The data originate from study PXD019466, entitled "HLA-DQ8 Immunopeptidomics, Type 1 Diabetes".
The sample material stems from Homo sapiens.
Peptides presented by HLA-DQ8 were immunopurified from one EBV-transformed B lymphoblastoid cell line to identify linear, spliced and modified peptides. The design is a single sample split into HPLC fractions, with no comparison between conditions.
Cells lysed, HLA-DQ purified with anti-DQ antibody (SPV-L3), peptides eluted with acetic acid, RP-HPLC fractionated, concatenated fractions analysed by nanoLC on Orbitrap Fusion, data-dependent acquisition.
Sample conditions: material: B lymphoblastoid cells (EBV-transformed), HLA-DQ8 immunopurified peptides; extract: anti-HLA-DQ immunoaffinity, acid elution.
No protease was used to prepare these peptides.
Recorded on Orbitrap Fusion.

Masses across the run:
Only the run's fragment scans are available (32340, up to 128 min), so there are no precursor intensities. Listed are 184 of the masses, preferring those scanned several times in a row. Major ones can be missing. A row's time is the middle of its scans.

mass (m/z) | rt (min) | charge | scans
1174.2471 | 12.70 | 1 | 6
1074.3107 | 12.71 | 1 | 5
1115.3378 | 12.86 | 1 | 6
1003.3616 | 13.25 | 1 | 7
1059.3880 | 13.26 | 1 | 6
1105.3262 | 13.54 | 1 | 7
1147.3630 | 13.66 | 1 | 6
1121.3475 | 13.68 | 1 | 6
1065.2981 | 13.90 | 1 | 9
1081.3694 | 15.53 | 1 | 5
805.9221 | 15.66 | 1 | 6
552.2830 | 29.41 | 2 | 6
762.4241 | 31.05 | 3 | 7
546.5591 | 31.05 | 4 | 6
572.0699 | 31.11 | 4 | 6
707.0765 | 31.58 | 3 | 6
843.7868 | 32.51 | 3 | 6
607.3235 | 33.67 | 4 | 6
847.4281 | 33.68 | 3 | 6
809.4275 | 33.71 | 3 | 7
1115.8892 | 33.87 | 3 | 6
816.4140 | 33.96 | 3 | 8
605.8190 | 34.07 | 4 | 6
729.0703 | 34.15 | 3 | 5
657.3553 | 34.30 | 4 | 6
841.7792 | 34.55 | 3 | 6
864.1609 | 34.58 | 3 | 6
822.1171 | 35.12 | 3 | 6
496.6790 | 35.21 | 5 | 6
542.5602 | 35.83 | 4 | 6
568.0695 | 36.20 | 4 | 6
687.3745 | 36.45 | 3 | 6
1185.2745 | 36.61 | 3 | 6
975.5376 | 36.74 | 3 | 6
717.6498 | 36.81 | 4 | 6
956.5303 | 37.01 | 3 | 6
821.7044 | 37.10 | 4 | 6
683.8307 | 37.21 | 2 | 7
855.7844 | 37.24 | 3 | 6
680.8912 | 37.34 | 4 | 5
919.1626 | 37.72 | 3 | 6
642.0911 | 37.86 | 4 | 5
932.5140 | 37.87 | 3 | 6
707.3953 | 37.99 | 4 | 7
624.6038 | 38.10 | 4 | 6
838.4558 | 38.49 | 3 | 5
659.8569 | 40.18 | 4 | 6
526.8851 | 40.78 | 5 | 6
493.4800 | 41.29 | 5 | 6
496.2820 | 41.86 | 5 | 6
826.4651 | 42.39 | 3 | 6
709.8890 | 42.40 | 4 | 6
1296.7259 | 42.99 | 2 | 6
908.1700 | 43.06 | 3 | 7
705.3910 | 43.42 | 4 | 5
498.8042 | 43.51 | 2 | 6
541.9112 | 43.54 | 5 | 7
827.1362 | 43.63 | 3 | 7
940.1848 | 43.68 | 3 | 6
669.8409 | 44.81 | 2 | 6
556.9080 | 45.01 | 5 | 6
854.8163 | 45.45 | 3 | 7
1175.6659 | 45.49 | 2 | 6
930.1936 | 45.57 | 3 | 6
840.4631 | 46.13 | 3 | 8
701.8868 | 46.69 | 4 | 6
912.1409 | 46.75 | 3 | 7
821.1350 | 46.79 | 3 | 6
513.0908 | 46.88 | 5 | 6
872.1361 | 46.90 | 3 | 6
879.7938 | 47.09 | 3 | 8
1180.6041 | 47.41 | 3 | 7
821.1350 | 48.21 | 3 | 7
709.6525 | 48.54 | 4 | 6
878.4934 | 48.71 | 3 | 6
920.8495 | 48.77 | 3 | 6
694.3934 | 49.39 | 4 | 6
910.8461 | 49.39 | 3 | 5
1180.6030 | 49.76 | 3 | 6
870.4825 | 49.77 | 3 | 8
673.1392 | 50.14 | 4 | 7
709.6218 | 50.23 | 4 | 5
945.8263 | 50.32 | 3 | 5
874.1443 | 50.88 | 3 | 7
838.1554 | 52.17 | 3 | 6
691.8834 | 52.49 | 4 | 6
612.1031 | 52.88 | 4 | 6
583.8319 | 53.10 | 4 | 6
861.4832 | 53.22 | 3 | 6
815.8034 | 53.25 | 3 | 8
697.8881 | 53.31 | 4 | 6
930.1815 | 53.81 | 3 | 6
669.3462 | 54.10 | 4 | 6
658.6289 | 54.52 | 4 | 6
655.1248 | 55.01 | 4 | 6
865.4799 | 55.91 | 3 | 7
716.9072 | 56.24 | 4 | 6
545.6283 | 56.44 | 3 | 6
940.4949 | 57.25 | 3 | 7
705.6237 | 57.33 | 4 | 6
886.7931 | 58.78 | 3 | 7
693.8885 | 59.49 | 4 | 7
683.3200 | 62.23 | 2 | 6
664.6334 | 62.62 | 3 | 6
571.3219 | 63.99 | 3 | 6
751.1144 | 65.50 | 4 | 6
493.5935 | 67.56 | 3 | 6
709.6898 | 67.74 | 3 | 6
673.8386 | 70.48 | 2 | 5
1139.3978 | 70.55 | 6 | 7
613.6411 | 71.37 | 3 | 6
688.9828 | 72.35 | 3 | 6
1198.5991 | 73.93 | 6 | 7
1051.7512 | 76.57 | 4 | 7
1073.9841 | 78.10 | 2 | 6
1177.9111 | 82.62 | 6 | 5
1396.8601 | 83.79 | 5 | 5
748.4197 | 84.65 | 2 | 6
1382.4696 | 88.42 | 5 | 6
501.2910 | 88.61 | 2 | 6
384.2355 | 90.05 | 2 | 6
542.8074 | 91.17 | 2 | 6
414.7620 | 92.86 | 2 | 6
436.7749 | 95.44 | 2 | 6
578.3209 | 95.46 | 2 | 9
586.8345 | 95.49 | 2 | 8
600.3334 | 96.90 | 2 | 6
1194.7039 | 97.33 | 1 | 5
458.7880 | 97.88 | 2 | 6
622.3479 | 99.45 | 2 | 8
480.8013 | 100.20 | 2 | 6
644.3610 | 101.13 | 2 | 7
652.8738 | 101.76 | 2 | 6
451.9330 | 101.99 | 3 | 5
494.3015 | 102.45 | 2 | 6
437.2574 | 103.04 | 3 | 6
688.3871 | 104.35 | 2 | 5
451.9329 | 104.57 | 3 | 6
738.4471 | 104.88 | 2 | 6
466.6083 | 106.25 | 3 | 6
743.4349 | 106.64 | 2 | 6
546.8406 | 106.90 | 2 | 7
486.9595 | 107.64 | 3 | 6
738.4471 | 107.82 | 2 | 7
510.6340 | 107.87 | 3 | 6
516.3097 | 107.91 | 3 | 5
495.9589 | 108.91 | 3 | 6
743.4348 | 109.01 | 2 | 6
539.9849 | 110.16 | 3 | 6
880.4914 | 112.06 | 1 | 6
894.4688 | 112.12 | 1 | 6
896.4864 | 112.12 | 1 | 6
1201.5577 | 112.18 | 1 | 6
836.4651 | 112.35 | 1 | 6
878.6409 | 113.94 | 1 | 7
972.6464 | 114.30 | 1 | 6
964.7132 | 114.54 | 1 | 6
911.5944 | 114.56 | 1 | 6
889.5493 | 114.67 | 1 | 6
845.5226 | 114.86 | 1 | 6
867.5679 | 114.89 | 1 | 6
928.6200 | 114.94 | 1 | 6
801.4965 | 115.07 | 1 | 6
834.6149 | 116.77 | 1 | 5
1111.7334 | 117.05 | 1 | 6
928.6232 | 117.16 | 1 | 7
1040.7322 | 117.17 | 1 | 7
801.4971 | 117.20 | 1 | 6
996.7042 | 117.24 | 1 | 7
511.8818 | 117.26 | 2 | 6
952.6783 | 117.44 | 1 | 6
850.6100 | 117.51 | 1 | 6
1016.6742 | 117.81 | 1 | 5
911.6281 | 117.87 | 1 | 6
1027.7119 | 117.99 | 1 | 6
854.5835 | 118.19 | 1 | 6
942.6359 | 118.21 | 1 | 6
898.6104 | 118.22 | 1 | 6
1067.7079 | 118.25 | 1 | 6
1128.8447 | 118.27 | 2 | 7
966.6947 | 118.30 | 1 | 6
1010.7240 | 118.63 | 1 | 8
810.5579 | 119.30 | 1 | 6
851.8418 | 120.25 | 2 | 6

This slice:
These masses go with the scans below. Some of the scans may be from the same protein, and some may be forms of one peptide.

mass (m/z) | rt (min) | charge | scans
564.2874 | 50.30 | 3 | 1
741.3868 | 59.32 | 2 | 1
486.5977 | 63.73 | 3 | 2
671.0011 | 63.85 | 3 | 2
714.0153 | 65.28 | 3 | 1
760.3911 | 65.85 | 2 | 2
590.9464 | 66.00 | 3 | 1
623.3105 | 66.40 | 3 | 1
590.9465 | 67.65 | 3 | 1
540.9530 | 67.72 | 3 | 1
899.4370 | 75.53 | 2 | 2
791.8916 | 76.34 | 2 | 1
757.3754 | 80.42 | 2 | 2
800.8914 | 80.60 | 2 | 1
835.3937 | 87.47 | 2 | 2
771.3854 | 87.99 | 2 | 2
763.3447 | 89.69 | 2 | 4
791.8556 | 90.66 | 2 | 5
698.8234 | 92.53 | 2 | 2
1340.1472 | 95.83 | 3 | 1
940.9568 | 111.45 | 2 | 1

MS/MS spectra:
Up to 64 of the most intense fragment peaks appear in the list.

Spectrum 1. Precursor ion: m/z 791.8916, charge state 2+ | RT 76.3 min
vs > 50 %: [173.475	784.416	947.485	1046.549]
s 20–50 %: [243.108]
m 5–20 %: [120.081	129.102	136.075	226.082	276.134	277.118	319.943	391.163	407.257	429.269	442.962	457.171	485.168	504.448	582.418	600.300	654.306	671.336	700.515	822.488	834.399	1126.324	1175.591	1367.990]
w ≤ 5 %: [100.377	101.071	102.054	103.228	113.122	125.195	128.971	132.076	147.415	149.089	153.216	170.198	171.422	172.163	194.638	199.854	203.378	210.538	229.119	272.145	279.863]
Top candidate: KDENLALYVENQF
Confidence: firm, 99%
Alternatives: none
Protein: Transferrin receptor protein 1 (TFRC, P02786)
Labelled peaks: 101.071 is immonium Q; 102.054 is immonium E; 120.081 is immonium F; 136.075 is immonium Y; 229.119 is internal-VE; 243.108 is internal-NQ; 276.134 is y2-H2O; 277.118 is y2-NH3; 391.163 is y3-NH3; 600.300 is b5; 654.306 is b6-NH3; 671.336 is b6; 784.416 is b7; 947.485 is b8; 1046.549 is b9; 1175.591 is b10

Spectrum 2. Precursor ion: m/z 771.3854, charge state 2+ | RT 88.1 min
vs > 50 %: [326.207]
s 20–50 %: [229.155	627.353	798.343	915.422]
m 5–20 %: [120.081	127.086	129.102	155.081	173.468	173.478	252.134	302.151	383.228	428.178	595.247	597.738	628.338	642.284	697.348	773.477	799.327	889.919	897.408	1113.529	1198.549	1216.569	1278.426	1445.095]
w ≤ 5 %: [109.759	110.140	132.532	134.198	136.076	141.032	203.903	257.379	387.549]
Top candidate: QPYPSGADVPFGPPL
Confidence: good, 90%
Alternatives: none
Protein: NPC intracellular cholesterol transporter 1 (NPC1, O15118)
Labelled peaks: 120.081 is immonium F; 127.086 is internal-GP-CO; 136.076 is immonium Y; 155.081 is internal-GP; 229.155 is y2; 252.134 is internal-GPP; 302.151 is internal-PFG; 326.207 is y3; 383.228 is y4; 428.178 is internal-PSGAD; 627.353 is y6; 798.343 is b8-H2O; 799.327 is b8-NH3; 897.408 is b9-H2O; 915.422 is b9; 1198.549 is b12-H2O; 1216.569 is b12

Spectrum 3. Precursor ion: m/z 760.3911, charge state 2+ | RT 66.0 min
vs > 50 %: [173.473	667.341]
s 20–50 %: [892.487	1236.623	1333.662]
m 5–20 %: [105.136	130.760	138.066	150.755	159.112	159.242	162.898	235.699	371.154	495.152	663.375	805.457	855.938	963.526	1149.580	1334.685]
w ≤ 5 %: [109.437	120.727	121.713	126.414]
Top candidate: SVPSGEASAAFERLV
Confidence: firm, 99%
Alternatives: none
Protein: TNFAIP3-interacting protein 1 (TNIP1, Q15025)
Labelled peaks: 159.112 is a2; 371.154 is internal-PSGE; 663.375 is y5; 667.341 is y13^2; 805.457 is y7; 892.487 is y8; 963.526 is y9; 1149.580 is y11; 1236.623 is y12; 1333.662 is y13

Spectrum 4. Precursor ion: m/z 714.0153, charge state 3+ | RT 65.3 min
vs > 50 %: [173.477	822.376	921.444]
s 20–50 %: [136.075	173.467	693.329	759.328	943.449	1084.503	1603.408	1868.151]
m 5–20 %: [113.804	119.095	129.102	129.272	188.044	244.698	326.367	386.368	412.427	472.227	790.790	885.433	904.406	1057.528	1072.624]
Top candidate: GSQKDENLALYVENQFRE
Confidence: good, 90%
Alternatives: none
Protein: Transferrin receptor protein 1 (TFRC, P02786)
Labelled peaks: 136.075 is immonium Y; 472.227 is b9^2; 693.329 is y5; 759.328 is b7; 822.376 is y6; 921.444 is y7; 943.449 is b9; 1084.503 is y8

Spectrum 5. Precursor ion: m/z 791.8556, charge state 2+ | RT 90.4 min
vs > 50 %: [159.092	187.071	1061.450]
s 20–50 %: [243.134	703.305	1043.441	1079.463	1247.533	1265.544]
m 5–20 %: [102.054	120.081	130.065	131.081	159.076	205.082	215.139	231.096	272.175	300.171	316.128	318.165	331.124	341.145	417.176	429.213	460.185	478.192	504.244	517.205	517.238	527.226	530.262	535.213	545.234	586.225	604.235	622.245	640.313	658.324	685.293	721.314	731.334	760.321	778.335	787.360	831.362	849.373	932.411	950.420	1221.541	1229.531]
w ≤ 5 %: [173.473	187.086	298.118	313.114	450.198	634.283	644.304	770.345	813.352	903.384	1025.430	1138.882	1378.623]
Top candidate: SAGDFGSVGATEWLEG
Confidence: firm, 99%
Alternatives: none
Protein: Transferrin receptor protein 1 (TFRC, P02786)
Labelled peaks: 102.054 is immonium E; 120.081 is immonium F; 131.081 is a2; 159.076 is b2; 159.092 is immonium W; 187.071 is y2-H2O; 205.082 is y2; 215.139 is internal-LE-CO; 231.096 is internal-TE; 243.134 is internal-LE; 272.175 is internal-WL-CO; 298.118 is internal-EW-H2O; 300.171 is internal-WL; 313.114 is b4-H2O; 316.128 is internal-EW; 318.165 is y3; 331.124 is b4; 417.176 is internal-TEW; 429.213 is internal-EWL; 450.198 is a5; 460.185 is b5-H2O; 478.192 is b5; 504.244 is y4; 517.205 is b6-H2O; 530.262 is internal-TEWL; 535.213 is b6; 604.235 is b7-H2O; 622.245 is b7; 703.305 is b8-H2O; 721.314 is b8; 760.321 is b9-H2O; 778.335 is b9; 787.360 is y7-H2O; 831.362 is b10-H2O; 849.373 is b10; 932.411 is b11-H2O; 950.420 is b11; 1061.450 is b12-H2O; 1079.463 is b12; 1247.533 is b13-H2O; 1265.544 is b13; 1378.623 is b14

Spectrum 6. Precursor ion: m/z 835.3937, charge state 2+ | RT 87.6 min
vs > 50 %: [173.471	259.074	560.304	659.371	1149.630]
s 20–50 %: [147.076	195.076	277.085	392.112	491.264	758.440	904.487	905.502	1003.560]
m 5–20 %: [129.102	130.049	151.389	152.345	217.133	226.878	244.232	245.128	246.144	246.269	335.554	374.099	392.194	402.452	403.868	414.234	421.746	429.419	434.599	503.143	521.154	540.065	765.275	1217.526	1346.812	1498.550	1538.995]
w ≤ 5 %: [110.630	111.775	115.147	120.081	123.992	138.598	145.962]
Top candidate: (+42.01)-SM(+15.99)EDPFFVVKGEVQ
Confidence: good, 90%
Alternatives: (+42.01)-SM(+15.99)DEPFFVVKGEVQ - speculative, 5%
Protein: Syntaxin-6 (STX6, O43752)
Labelled peaks (first sequence): 120.081 is immonium F; 130.049 is b1; 147.076 is y1; 217.133 is internal-PF-CO; 245.128 is internal-PF; 246.144 is y2; 259.074 is b2-H2O; 277.085 is b2; 374.099 is internal-M(+15.99)ED-H2O; 392.112 is internal-M(+15.99)ED; 392.194 is internal-PFF; 414.234 is internal-VKGE; 491.264 is internal-PFFV; 503.143 is b4-H2O; 521.154 is b4; 560.304 is y5; 659.371 is y6; 758.440 is y7; 765.275 is b6; 905.502 is y8; 1149.630 is y10

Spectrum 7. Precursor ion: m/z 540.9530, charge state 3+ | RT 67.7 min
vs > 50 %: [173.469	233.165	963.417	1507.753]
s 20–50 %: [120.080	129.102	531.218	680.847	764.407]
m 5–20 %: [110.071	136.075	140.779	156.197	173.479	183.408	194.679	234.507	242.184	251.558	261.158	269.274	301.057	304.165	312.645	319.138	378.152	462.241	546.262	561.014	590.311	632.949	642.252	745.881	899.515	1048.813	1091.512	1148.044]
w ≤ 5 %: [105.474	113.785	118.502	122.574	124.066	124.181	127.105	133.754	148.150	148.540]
Top candidate: IFGVIKGFVEPDHY
Confidence: good, 90%
Alternatives: none
Protein: Transferrin receptor protein 1 (TFRC, P02786)
Labelled peaks: 110.071 is immonium H; 120.080 is immonium F; 136.075 is immonium Y; 233.165 is a2; 242.184 is internal-IK; 261.158 is b2; 304.165 is internal-FGV; 319.138 is y2; 531.218 is y4; 546.262 is y9^2; 642.252 is y5-H2O; 680.847 is y12^2; 963.417 is y8; 1091.512 is y9; 1507.753 is y13

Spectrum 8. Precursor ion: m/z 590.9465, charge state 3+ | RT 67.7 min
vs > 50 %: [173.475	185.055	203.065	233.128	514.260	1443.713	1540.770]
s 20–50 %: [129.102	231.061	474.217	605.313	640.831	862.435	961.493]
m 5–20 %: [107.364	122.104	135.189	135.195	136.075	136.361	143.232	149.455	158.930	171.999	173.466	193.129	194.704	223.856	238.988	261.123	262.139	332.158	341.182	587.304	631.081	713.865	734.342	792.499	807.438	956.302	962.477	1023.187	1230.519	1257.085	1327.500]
Top candidate: DDPYATFVKM(+15.99)LPDKD
Confidence: firm, 99%
Alternatives: none
Protein: Cofilin-1 (CFL1, P23528)
Labelled peaks: 136.075 is immonium Y; 203.065 is a2; 231.061 is b2; 233.128 is internal-PY-CO; 261.123 is internal-PY; 262.139 is y2; 332.158 is internal-PYA; 341.182 is internal-PDK; 474.217 is y4; 514.260 is y13^3; 587.304 is y5; 605.313 is y10^2; 640.831 is y11^2; 734.342 is y6; 862.435 is y7; 961.493 is y8; 1443.713 is y12; 1540.770 is y13

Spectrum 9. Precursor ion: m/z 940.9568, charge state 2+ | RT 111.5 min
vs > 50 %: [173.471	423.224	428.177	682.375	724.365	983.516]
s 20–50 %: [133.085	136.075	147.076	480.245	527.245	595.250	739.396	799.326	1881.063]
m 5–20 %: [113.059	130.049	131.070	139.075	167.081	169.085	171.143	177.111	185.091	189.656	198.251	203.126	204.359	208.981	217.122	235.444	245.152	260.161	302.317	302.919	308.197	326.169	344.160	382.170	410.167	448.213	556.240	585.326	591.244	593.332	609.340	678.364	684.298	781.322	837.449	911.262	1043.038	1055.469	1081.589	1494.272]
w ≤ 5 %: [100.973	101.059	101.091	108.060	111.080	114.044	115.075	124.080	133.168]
Top candidate: (-17.03)-QPYPSGADVPFGPPLDIQ
Confidence: firm, 99%
Alternatives: none
Protein: NPC intracellular cholesterol transporter 1 (NPC1, O15118)
Labelled peaks: 130.049 is y1-NH3; 136.075 is immonium Y; 147.076 is y1; 260.161 is y2; 308.197 is internal-PPL; 326.169 is internal-PLD; 344.160 is a3; 423.224 is internal-PPLD; 428.177 is internal-PSGAD; 527.245 is internal-PSGADV; 556.240 is b5; 585.326 is y5; 595.250 is b6-H2O; 609.340 is internal-PFGPPL; 682.375 is y6; 684.298 is b7; 739.396 is y7; 799.326 is b8; 983.516 is y9

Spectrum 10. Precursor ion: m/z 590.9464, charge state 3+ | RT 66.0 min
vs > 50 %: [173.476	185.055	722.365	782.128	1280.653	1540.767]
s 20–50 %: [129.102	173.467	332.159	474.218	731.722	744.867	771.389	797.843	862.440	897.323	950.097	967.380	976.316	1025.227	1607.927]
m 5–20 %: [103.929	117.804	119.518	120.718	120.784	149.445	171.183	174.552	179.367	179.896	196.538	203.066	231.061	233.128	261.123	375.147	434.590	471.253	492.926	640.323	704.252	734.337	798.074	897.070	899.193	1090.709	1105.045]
Same precursor as scan 8, but 2 min earlier. The peaks in common include scan 8's b2, y4, y6, y7 and y13.
Top candidate: DDPYATFVKM(+15.99)LPDKD
Confidence: good, 90%
Alternatives: none
Protein: Cofilin-1 (CFL1, P23528)
Labelled peaks: 203.066 is a2; 231.061 is b2; 332.159 is internal-PYA; 474.218 is y4; 722.365 is y12^2; 734.337 is y6; 862.440 is y7; 1280.653 is y11; 1540.767 is y13

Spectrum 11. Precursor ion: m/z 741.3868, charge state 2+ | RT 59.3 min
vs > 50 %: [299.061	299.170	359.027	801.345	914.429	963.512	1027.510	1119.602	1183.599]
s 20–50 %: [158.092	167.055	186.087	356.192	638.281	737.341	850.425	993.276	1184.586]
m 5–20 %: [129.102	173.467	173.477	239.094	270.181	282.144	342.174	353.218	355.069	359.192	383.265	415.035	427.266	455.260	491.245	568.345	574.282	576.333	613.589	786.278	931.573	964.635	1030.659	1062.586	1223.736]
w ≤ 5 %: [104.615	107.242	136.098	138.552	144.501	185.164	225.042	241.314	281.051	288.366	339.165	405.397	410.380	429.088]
Top candidate: NAIGVLIYM(+15.99)DQTK
Confidence: firm, 99%
Alternatives: none
Protein: Transferrin receptor protein 1 (TFRC, P02786)
Labelled peaks: 129.102 is y1-H2O; 158.092 is a2; 186.087 is b2; 270.181 is internal-IGV; 282.144 is b3-NH3; 299.170 is b3; 339.165 is b4-NH3; 356.192 is b4; 359.192 is y3-NH3; 383.265 is internal-IGVL; 427.266 is a5; 455.260 is b5; 491.245 is y4; 568.345 is b6; 574.282 is y5-CH4SO; 638.281 is y5; 737.341 is y6-CH4SO; 801.345 is y6; 850.425 is y7-CH4SO; 914.429 is y7; 963.512 is y8-CH4SO; 1027.510 is y8; 1062.586 is y9-CH4SO; 1119.602 is y10-CH4SO; 1183.599 is y10

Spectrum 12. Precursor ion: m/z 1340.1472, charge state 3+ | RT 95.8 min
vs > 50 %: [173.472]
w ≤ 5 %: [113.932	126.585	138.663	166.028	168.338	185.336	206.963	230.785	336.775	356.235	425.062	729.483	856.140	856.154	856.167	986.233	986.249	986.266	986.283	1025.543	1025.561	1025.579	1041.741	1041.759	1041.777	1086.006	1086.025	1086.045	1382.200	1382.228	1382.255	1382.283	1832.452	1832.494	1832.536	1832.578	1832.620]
Top candidate: not identified

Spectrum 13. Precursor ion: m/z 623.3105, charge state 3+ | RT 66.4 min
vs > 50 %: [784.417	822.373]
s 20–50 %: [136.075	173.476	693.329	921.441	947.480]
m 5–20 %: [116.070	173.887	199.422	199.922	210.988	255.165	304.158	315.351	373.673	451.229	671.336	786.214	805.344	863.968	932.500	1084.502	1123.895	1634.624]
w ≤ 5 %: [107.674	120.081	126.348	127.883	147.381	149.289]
Compared with scan 4, the neutral mass is about 272.11 Da lighter. Recurring here: that scan's y5, y6, y7 and y8. Shifted by that mass: that scan's b9 to 671.336 (b6 here).
Top candidate: KDENLALYVENQFRE
Confidence: firm, 99%
Alternatives: none
Protein: Transferrin receptor protein 1 (TFRC, P02786)
Labelled peaks: 120.081 is immonium F; 136.075 is immonium Y; 304.158 is y2; 451.229 is y3; 671.336 is b6; 693.329 is y5; 784.417 is b7; 805.344 is y6-NH3; 822.373 is y6; 921.441 is y7; 947.480 is b8; 1084.502 is y8

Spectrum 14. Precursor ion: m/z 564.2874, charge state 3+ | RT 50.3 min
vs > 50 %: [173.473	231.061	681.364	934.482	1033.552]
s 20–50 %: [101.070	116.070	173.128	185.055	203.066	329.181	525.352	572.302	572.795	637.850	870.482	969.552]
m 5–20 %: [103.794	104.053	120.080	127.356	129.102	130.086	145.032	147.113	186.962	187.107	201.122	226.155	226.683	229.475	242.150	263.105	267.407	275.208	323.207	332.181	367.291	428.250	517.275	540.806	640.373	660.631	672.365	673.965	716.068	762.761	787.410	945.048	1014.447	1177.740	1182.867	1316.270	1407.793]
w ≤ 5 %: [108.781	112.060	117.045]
Top candidate: DDVSLQVFM(+15.99)DHLKK
Confidence: firm, 99%
Alternatives: none
Protein: Protein transport protein Sec23A (SEC23A, Q15436) (or a close relative)
Labelled peaks: 101.070 is immonium Q; 104.053 is immonium M; 120.080 is immonium F; 129.102 is y1-H2O; 130.086 is y1-NH3; 147.113 is y1; 173.128 is internal-SL-CO; 187.107 is internal-VS; 201.122 is internal-SL; 203.066 is a2; 231.061 is b2; 242.150 is internal-LQ; 275.208 is y2; 329.181 is internal-SLQ; 428.250 is internal-VSLQ; 517.275 is y8^2; 525.352 is y4; 572.302 is y9-H2O^2; 572.795 is y9-NH3^2; 637.850 is y10^2; 640.373 is y5; 672.365 is y11-H2O^2; 681.364 is y11^2; 787.410 is y6; 870.482 is y7-CH4SO; 934.482 is y7; 969.552 is y8-CH4SO; 1033.552 is y8

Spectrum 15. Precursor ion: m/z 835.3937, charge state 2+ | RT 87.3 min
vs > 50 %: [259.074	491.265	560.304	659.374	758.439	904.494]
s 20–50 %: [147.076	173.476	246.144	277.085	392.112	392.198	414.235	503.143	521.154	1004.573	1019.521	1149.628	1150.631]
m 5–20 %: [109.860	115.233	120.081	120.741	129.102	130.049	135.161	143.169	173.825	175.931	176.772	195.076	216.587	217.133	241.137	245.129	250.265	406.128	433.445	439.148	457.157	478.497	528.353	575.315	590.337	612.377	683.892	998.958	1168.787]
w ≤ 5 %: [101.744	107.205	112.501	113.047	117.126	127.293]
Same precursor as scan 6 and at about the same time. The peaks in common include that scan's b2, b4, y1, y2, y5, y6, y7 and y10.
Top candidate: (+42.01)-SM(+15.99)EDPFFVVKGEVQ
Confidence: firm, 99%
Alternatives: none
Protein: Syntaxin-6 (STX6, O43752)
Labelled peaks: 120.081 is immonium F; 130.049 is b1; 147.076 is y1; 217.133 is internal-PF-CO; 245.129 is internal-PF; 246.144 is y2; 259.074 is b2-H2O; 277.085 is b2; 392.112 is internal-M(+15.99)ED; 392.198 is internal-PFF; 406.128 is b3; 414.235 is internal-VKGE; 457.157 is b4-CH4SO; 491.265 is internal-PFFV; 503.143 is b4-H2O; 521.154 is b4; 560.304 is y5; 575.315 is y10^2; 590.337 is internal-PFFVV; 659.374 is y6; 758.439 is y7; 1149.628 is y10; 1150.631 is y10 iso1

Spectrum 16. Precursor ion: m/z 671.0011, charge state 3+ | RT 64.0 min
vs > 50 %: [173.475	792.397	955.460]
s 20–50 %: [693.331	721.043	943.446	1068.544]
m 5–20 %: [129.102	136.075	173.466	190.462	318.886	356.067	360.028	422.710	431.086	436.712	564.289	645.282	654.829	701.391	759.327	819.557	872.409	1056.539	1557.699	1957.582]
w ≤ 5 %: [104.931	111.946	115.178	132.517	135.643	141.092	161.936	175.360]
Relative to scan 4, this peptide measures about 129.04 Da lighter. The peaks in common include scan 4's b7 and b9. Moved by the same mass: scan 4's y5 to 564.289 (y4 here), y6 to 693.331 (y5 here), y7 to 792.397 (y6 here), y8 to 955.460 (y7 here).
Top candidate: GSQKDENLALYVENQFR
Confidence: firm, 99%
Alternatives: none
Protein: Transferrin receptor protein 1 (TFRC, P02786)
Labelled peaks: 136.075 is immonium Y; 436.712 is b8^2; 564.289 is y4; 645.282 is b6; 693.331 is y5; 759.327 is b7; 792.397 is y6; 872.409 is b8; 943.446 is b9; 955.460 is y7; 1056.539 is b10; 1068.544 is y8

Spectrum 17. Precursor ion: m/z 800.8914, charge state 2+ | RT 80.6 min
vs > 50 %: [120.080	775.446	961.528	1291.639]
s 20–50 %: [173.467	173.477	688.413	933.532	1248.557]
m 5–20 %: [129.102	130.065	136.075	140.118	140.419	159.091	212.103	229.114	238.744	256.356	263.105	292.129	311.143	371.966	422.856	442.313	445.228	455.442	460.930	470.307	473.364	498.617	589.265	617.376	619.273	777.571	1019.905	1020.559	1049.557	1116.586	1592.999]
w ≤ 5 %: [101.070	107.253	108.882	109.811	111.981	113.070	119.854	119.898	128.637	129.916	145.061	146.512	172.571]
Top candidate: RSIIFASWSAGDFGS
Confidence: good, 90%
Alternatives: none
Protein: Transferrin receptor protein 1 (TFRC, P02786)
Labelled peaks: 120.080 is immonium F; 145.061 is y2-H2O; 159.091 is immonium W; 263.105 is internal-DF; 292.129 is y3-H2O; 442.313 is a4; 470.307 is b4; 617.376 is b5; 688.413 is b6; 775.446 is b7; 933.532 is a8; 961.528 is b8; 1291.639 is b12

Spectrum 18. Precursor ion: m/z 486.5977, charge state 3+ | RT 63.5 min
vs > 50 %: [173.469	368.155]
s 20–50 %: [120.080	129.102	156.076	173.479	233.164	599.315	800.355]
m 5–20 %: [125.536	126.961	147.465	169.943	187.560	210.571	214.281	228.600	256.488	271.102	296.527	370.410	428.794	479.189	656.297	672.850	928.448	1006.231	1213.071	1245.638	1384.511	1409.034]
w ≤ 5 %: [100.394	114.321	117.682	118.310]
Relative to scan 7, the neutral mass is about 163.07 Da lighter. Shifted by that mass, divided by the ion's charge: scan 7's y2 to 156.076 (y1 here), y4 to 368.155 (y3 here), y8 to 800.355 (y7 here), y9 to 928.448 (y8 here), y12^2 to 599.315 (y11^2 here).
Top candidate: IFGVIKGFVEPDH
Confidence: firm, 99%
Alternatives: none
Protein: Transferrin receptor protein 1 (TFRC, P02786)
Labelled peaks: 120.080 is immonium F; 156.076 is y1; 233.164 is a2; 271.102 is y2; 368.155 is y3; 479.189 is y4-H2O; 599.315 is y11^2; 672.850 is y12^2; 800.355 is y7; 928.448 is y8

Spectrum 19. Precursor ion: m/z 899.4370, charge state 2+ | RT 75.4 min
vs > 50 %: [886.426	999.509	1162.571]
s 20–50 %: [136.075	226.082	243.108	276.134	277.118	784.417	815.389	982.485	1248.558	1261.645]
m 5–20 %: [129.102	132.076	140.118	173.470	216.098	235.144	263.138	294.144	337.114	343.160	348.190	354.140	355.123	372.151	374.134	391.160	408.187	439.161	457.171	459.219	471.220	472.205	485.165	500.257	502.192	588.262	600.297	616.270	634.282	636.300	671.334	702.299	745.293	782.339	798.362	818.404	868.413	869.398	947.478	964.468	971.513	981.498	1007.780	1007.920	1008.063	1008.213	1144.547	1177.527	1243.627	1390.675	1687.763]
Compared with scan 1, the neutral mass is about 215.09 Da heavier. Shifted by that mass: that scan's b5 to 815.389 (b7 here), b6 to 886.426 (b8 here), b7 to 999.509 (b9 here), b8 to 1162.571 (b10 here), b9 to 1261.645 (b11 here).
Top candidate: SQKDENLALYVENQF
Confidence: firm, 99%
Alternatives: none
Protein: Transferrin receptor protein 1 (TFRC, P02786)
Labelled peaks: 136.075 is immonium Y; 216.098 is b2; 235.144 is internal-YV-CO; 243.108 is internal-NQ; 263.138 is internal-YV; 276.134 is y2-H2O; 277.118 is y2-NH3; 294.144 is y2; 343.160 is internal-VEN; 348.190 is internal-ALY; 354.140 is internal-ENQ-H2O; 372.151 is internal-ENQ; 391.160 is y3-NH3; 408.187 is y3; 459.219 is b4; 471.220 is internal-VENQ; 472.205 is internal-DENL; 500.257 is b9^2; 588.262 is b5; 636.300 is y5; 702.299 is b6; 782.339 is y6-NH3; 798.362 is b7-NH3; 815.389 is b7; 868.413 is b8-H2O; 869.398 is b8-NH3; 886.426 is b8; 971.513 is a9; 981.498 is b9-H2O; 982.485 is b9-NH3; 999.509 is b9; 1162.571 is b10; 1243.627 is b11-H2O; 1261.645 is b11; 1390.675 is b12

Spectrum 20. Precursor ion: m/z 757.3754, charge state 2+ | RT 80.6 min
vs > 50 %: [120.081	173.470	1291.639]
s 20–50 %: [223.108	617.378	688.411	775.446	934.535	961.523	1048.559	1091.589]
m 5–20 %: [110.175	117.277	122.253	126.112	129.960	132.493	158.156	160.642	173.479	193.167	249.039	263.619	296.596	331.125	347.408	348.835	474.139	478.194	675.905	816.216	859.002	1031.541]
Relative to scan 17, this peptide measures about 87.03 Da lighter. The peaks in common include scan 17's b5, b6, b7, b8 and b12.
Top candidate: RSIIFASWSAGDFG
Confidence: good, 90%
Alternatives: none
Protein: Transferrin receptor protein 1 (TFRC, P02786)
Labelled peaks: 120.081 is immonium F; 223.108 is y2; 331.125 is internal-SAGD; 617.378 is b5; 688.411 is b6; 775.446 is b7; 961.523 is b8; 1031.541 is b9-NH3; 1048.559 is b9; 1291.639 is b12

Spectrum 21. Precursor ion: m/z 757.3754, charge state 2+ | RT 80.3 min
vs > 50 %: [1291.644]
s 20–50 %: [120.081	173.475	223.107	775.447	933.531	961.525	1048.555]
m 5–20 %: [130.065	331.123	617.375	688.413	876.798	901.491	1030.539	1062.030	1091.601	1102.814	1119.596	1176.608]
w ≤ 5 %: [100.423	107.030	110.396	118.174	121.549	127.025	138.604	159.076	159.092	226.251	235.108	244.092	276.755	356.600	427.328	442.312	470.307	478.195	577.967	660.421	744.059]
Same precursor as scan 20 and at about the same time. Shared peaks include scan 20's b5, b6, b7, b8, b9, b12 and y2.
Top candidate: RSIIFASWSAGDFG
Confidence: firm, 99%
Alternatives: none
Protein: Transferrin receptor protein 1 (TFRC, P02786)
Labelled peaks: 120.081 is immonium F; 159.076 is internal-AS; 159.092 is immonium W; 223.107 is y2; 244.092 is internal-AGD; 331.123 is internal-SAGD; 442.312 is a4; 470.307 is b4; 617.375 is b5; 660.421 is a6; 688.413 is b6; 775.447 is b7; 933.531 is a8; 961.525 is b8; 1030.539 is b9-H2O; 1048.555 is b9; 1091.601 is a10; 1119.596 is b10; 1176.608 is b11; 1291.644 is b12

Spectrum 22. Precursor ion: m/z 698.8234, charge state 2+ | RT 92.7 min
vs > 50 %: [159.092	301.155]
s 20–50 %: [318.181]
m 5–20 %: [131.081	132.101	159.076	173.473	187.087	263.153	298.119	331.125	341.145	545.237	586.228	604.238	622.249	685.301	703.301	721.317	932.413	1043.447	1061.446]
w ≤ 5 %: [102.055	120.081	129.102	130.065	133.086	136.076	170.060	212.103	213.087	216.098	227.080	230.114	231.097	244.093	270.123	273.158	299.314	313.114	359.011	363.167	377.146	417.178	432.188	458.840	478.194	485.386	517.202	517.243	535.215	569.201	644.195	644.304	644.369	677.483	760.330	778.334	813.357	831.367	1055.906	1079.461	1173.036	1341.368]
Against scan 5, this peptide measures about 186.06 Da lighter. Recurring here: scan 5's b2, b4, b5, b6, b7, b8, b9 and b12. Shifted by that mass: scan 5's y3 to 132.101 (y1 here), y4 to 318.181 (y2 here).
Top candidate: SAGDFGSVGATEWL
Confidence: firm, 99%
Alternatives: none
Protein: Transferrin receptor protein 1 (TFRC, P02786)
Labelled peaks: 102.055 is immonium E; 120.081 is immonium F; 131.081 is a2; 132.101 is y1; 159.076 is b2; 159.092 is immonium W; 212.103 is internal-GAT-H2O; 213.087 is internal-TE-H2O; 216.098 is b3; 230.114 is internal-GAT; 231.097 is internal-TE; 244.093 is internal-AGD; 313.114 is b4-H2O; 318.181 is y2; 331.125 is b4; 377.146 is internal-GDFG; 417.178 is internal-TEW; 478.194 is b5; 517.202 is b6-H2O; 535.215 is b6; 604.238 is b7-H2O; 622.249 is b7; 703.301 is b8-H2O; 721.317 is b8; 760.330 is b9-H2O; 778.334 is b9; 831.367 is b10-H2O; 932.413 is b11-H2O; 1061.446 is b12-H2O; 1079.461 is b12

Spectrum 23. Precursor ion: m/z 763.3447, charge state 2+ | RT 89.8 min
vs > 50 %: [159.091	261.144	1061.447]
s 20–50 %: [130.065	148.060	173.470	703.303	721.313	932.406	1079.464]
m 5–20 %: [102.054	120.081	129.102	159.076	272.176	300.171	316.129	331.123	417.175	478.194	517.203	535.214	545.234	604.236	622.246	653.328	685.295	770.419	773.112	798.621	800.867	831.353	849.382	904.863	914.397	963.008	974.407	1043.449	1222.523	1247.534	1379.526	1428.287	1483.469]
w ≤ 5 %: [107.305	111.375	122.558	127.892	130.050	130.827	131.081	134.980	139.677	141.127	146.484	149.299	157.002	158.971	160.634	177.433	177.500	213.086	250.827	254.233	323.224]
Against scan 5, the neutral mass is about 57.02 Da lighter. Shared peaks include that scan's b2, b4, b5, b6, b7, b8 and b12. Shifted by that mass: that scan's y2 to 148.060 (y1 here), y3 to 261.144 (y2 here).
Top candidate: SAGDFGSVGATEWLE
Confidence: firm, 99%
Alternatives: none
Protein: Transferrin receptor protein 1 (TFRC, P02786)
Labelled peaks: 102.054 is immonium E; 120.081 is immonium F; 130.050 is y1-H2O; 131.081 is a2; 148.060 is y1; 159.076 is b2; 159.091 is immonium W; 261.144 is y2; 272.176 is internal-WL-CO; 300.171 is internal-WL; 316.129 is internal-EW; 331.123 is b4; 417.175 is internal-TEW; 478.194 is b5; 517.203 is b6-H2O; 535.214 is b6; 604.236 is b7-H2O; 622.246 is b7; 703.303 is b8-H2O; 721.313 is b8; 831.353 is b10-H2O; 932.406 is b11-H2O; 1061.447 is b12-H2O; 1079.464 is b12; 1247.534 is b13-H2O

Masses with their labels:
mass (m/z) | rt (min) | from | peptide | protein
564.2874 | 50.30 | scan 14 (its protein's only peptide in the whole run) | DDVSLQVFM(+15.99)DHLKK | SEC23A (or a close relative) (rests on one peptide)
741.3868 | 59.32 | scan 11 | NAIGVLIYM(+15.99)DQTK | TFRC
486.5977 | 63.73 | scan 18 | IFGVIKGFVEPDH | TFRC
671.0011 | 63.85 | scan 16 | GSQKDENLALYVENQFR | TFRC
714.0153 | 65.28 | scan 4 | GSQKDENLALYVENQFRE | TFRC
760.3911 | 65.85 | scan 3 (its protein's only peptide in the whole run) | SVPSGEASAAFERLV | TNIP1 (rests on one peptide)
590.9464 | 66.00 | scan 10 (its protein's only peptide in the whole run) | DDPYATFVKM(+15.99)LPDKD | CFL1 (rests on one peptide)
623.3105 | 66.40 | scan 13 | KDENLALYVENQFRE | TFRC
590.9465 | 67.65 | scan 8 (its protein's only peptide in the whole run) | DDPYATFVKM(+15.99)LPDKD | CFL1 (rests on one peptide)
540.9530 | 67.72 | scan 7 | IFGVIKGFVEPDHY | TFRC
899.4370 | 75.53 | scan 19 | SQKDENLALYVENQF | TFRC
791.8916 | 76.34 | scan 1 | KDENLALYVENQF | TFRC
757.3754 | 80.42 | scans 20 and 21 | RSIIFASWSAGDFG | TFRC
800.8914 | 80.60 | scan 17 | RSIIFASWSAGDFGS | TFRC
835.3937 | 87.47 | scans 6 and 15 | (+42.01)-SM(+15.99)EDPFFVVKGEVQ | STX6
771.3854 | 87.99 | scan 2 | QPYPSGADVPFGPPL | NPC1
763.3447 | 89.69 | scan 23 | SAGDFGSVGATEWLE | TFRC
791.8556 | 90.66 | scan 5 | SAGDFGSVGATEWLEG | TFRC
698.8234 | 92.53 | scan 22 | SAGDFGSVGATEWL | TFRC
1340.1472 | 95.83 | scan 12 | unknown | -
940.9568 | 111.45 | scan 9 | (-17.03)-QPYPSGADVPFGPPLDIQ | NPC1

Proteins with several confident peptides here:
- Scans 1, 4, 5, 7, 11, 13, 16, 17, 18, 19, 20, 21, 22 and 23: 13 peptides of Transferrin receptor protein 1 (TFRC, P02786). These scans cover residues 158-175, 275-287, 389-402 and 446-469 of its 760 residues.
- Scans 2 and 9: 2 peptides of NPC intracellular cholesterol transporter 1 (NPC1, O15118). These scans cover residues 421-438 of its 1278 residues.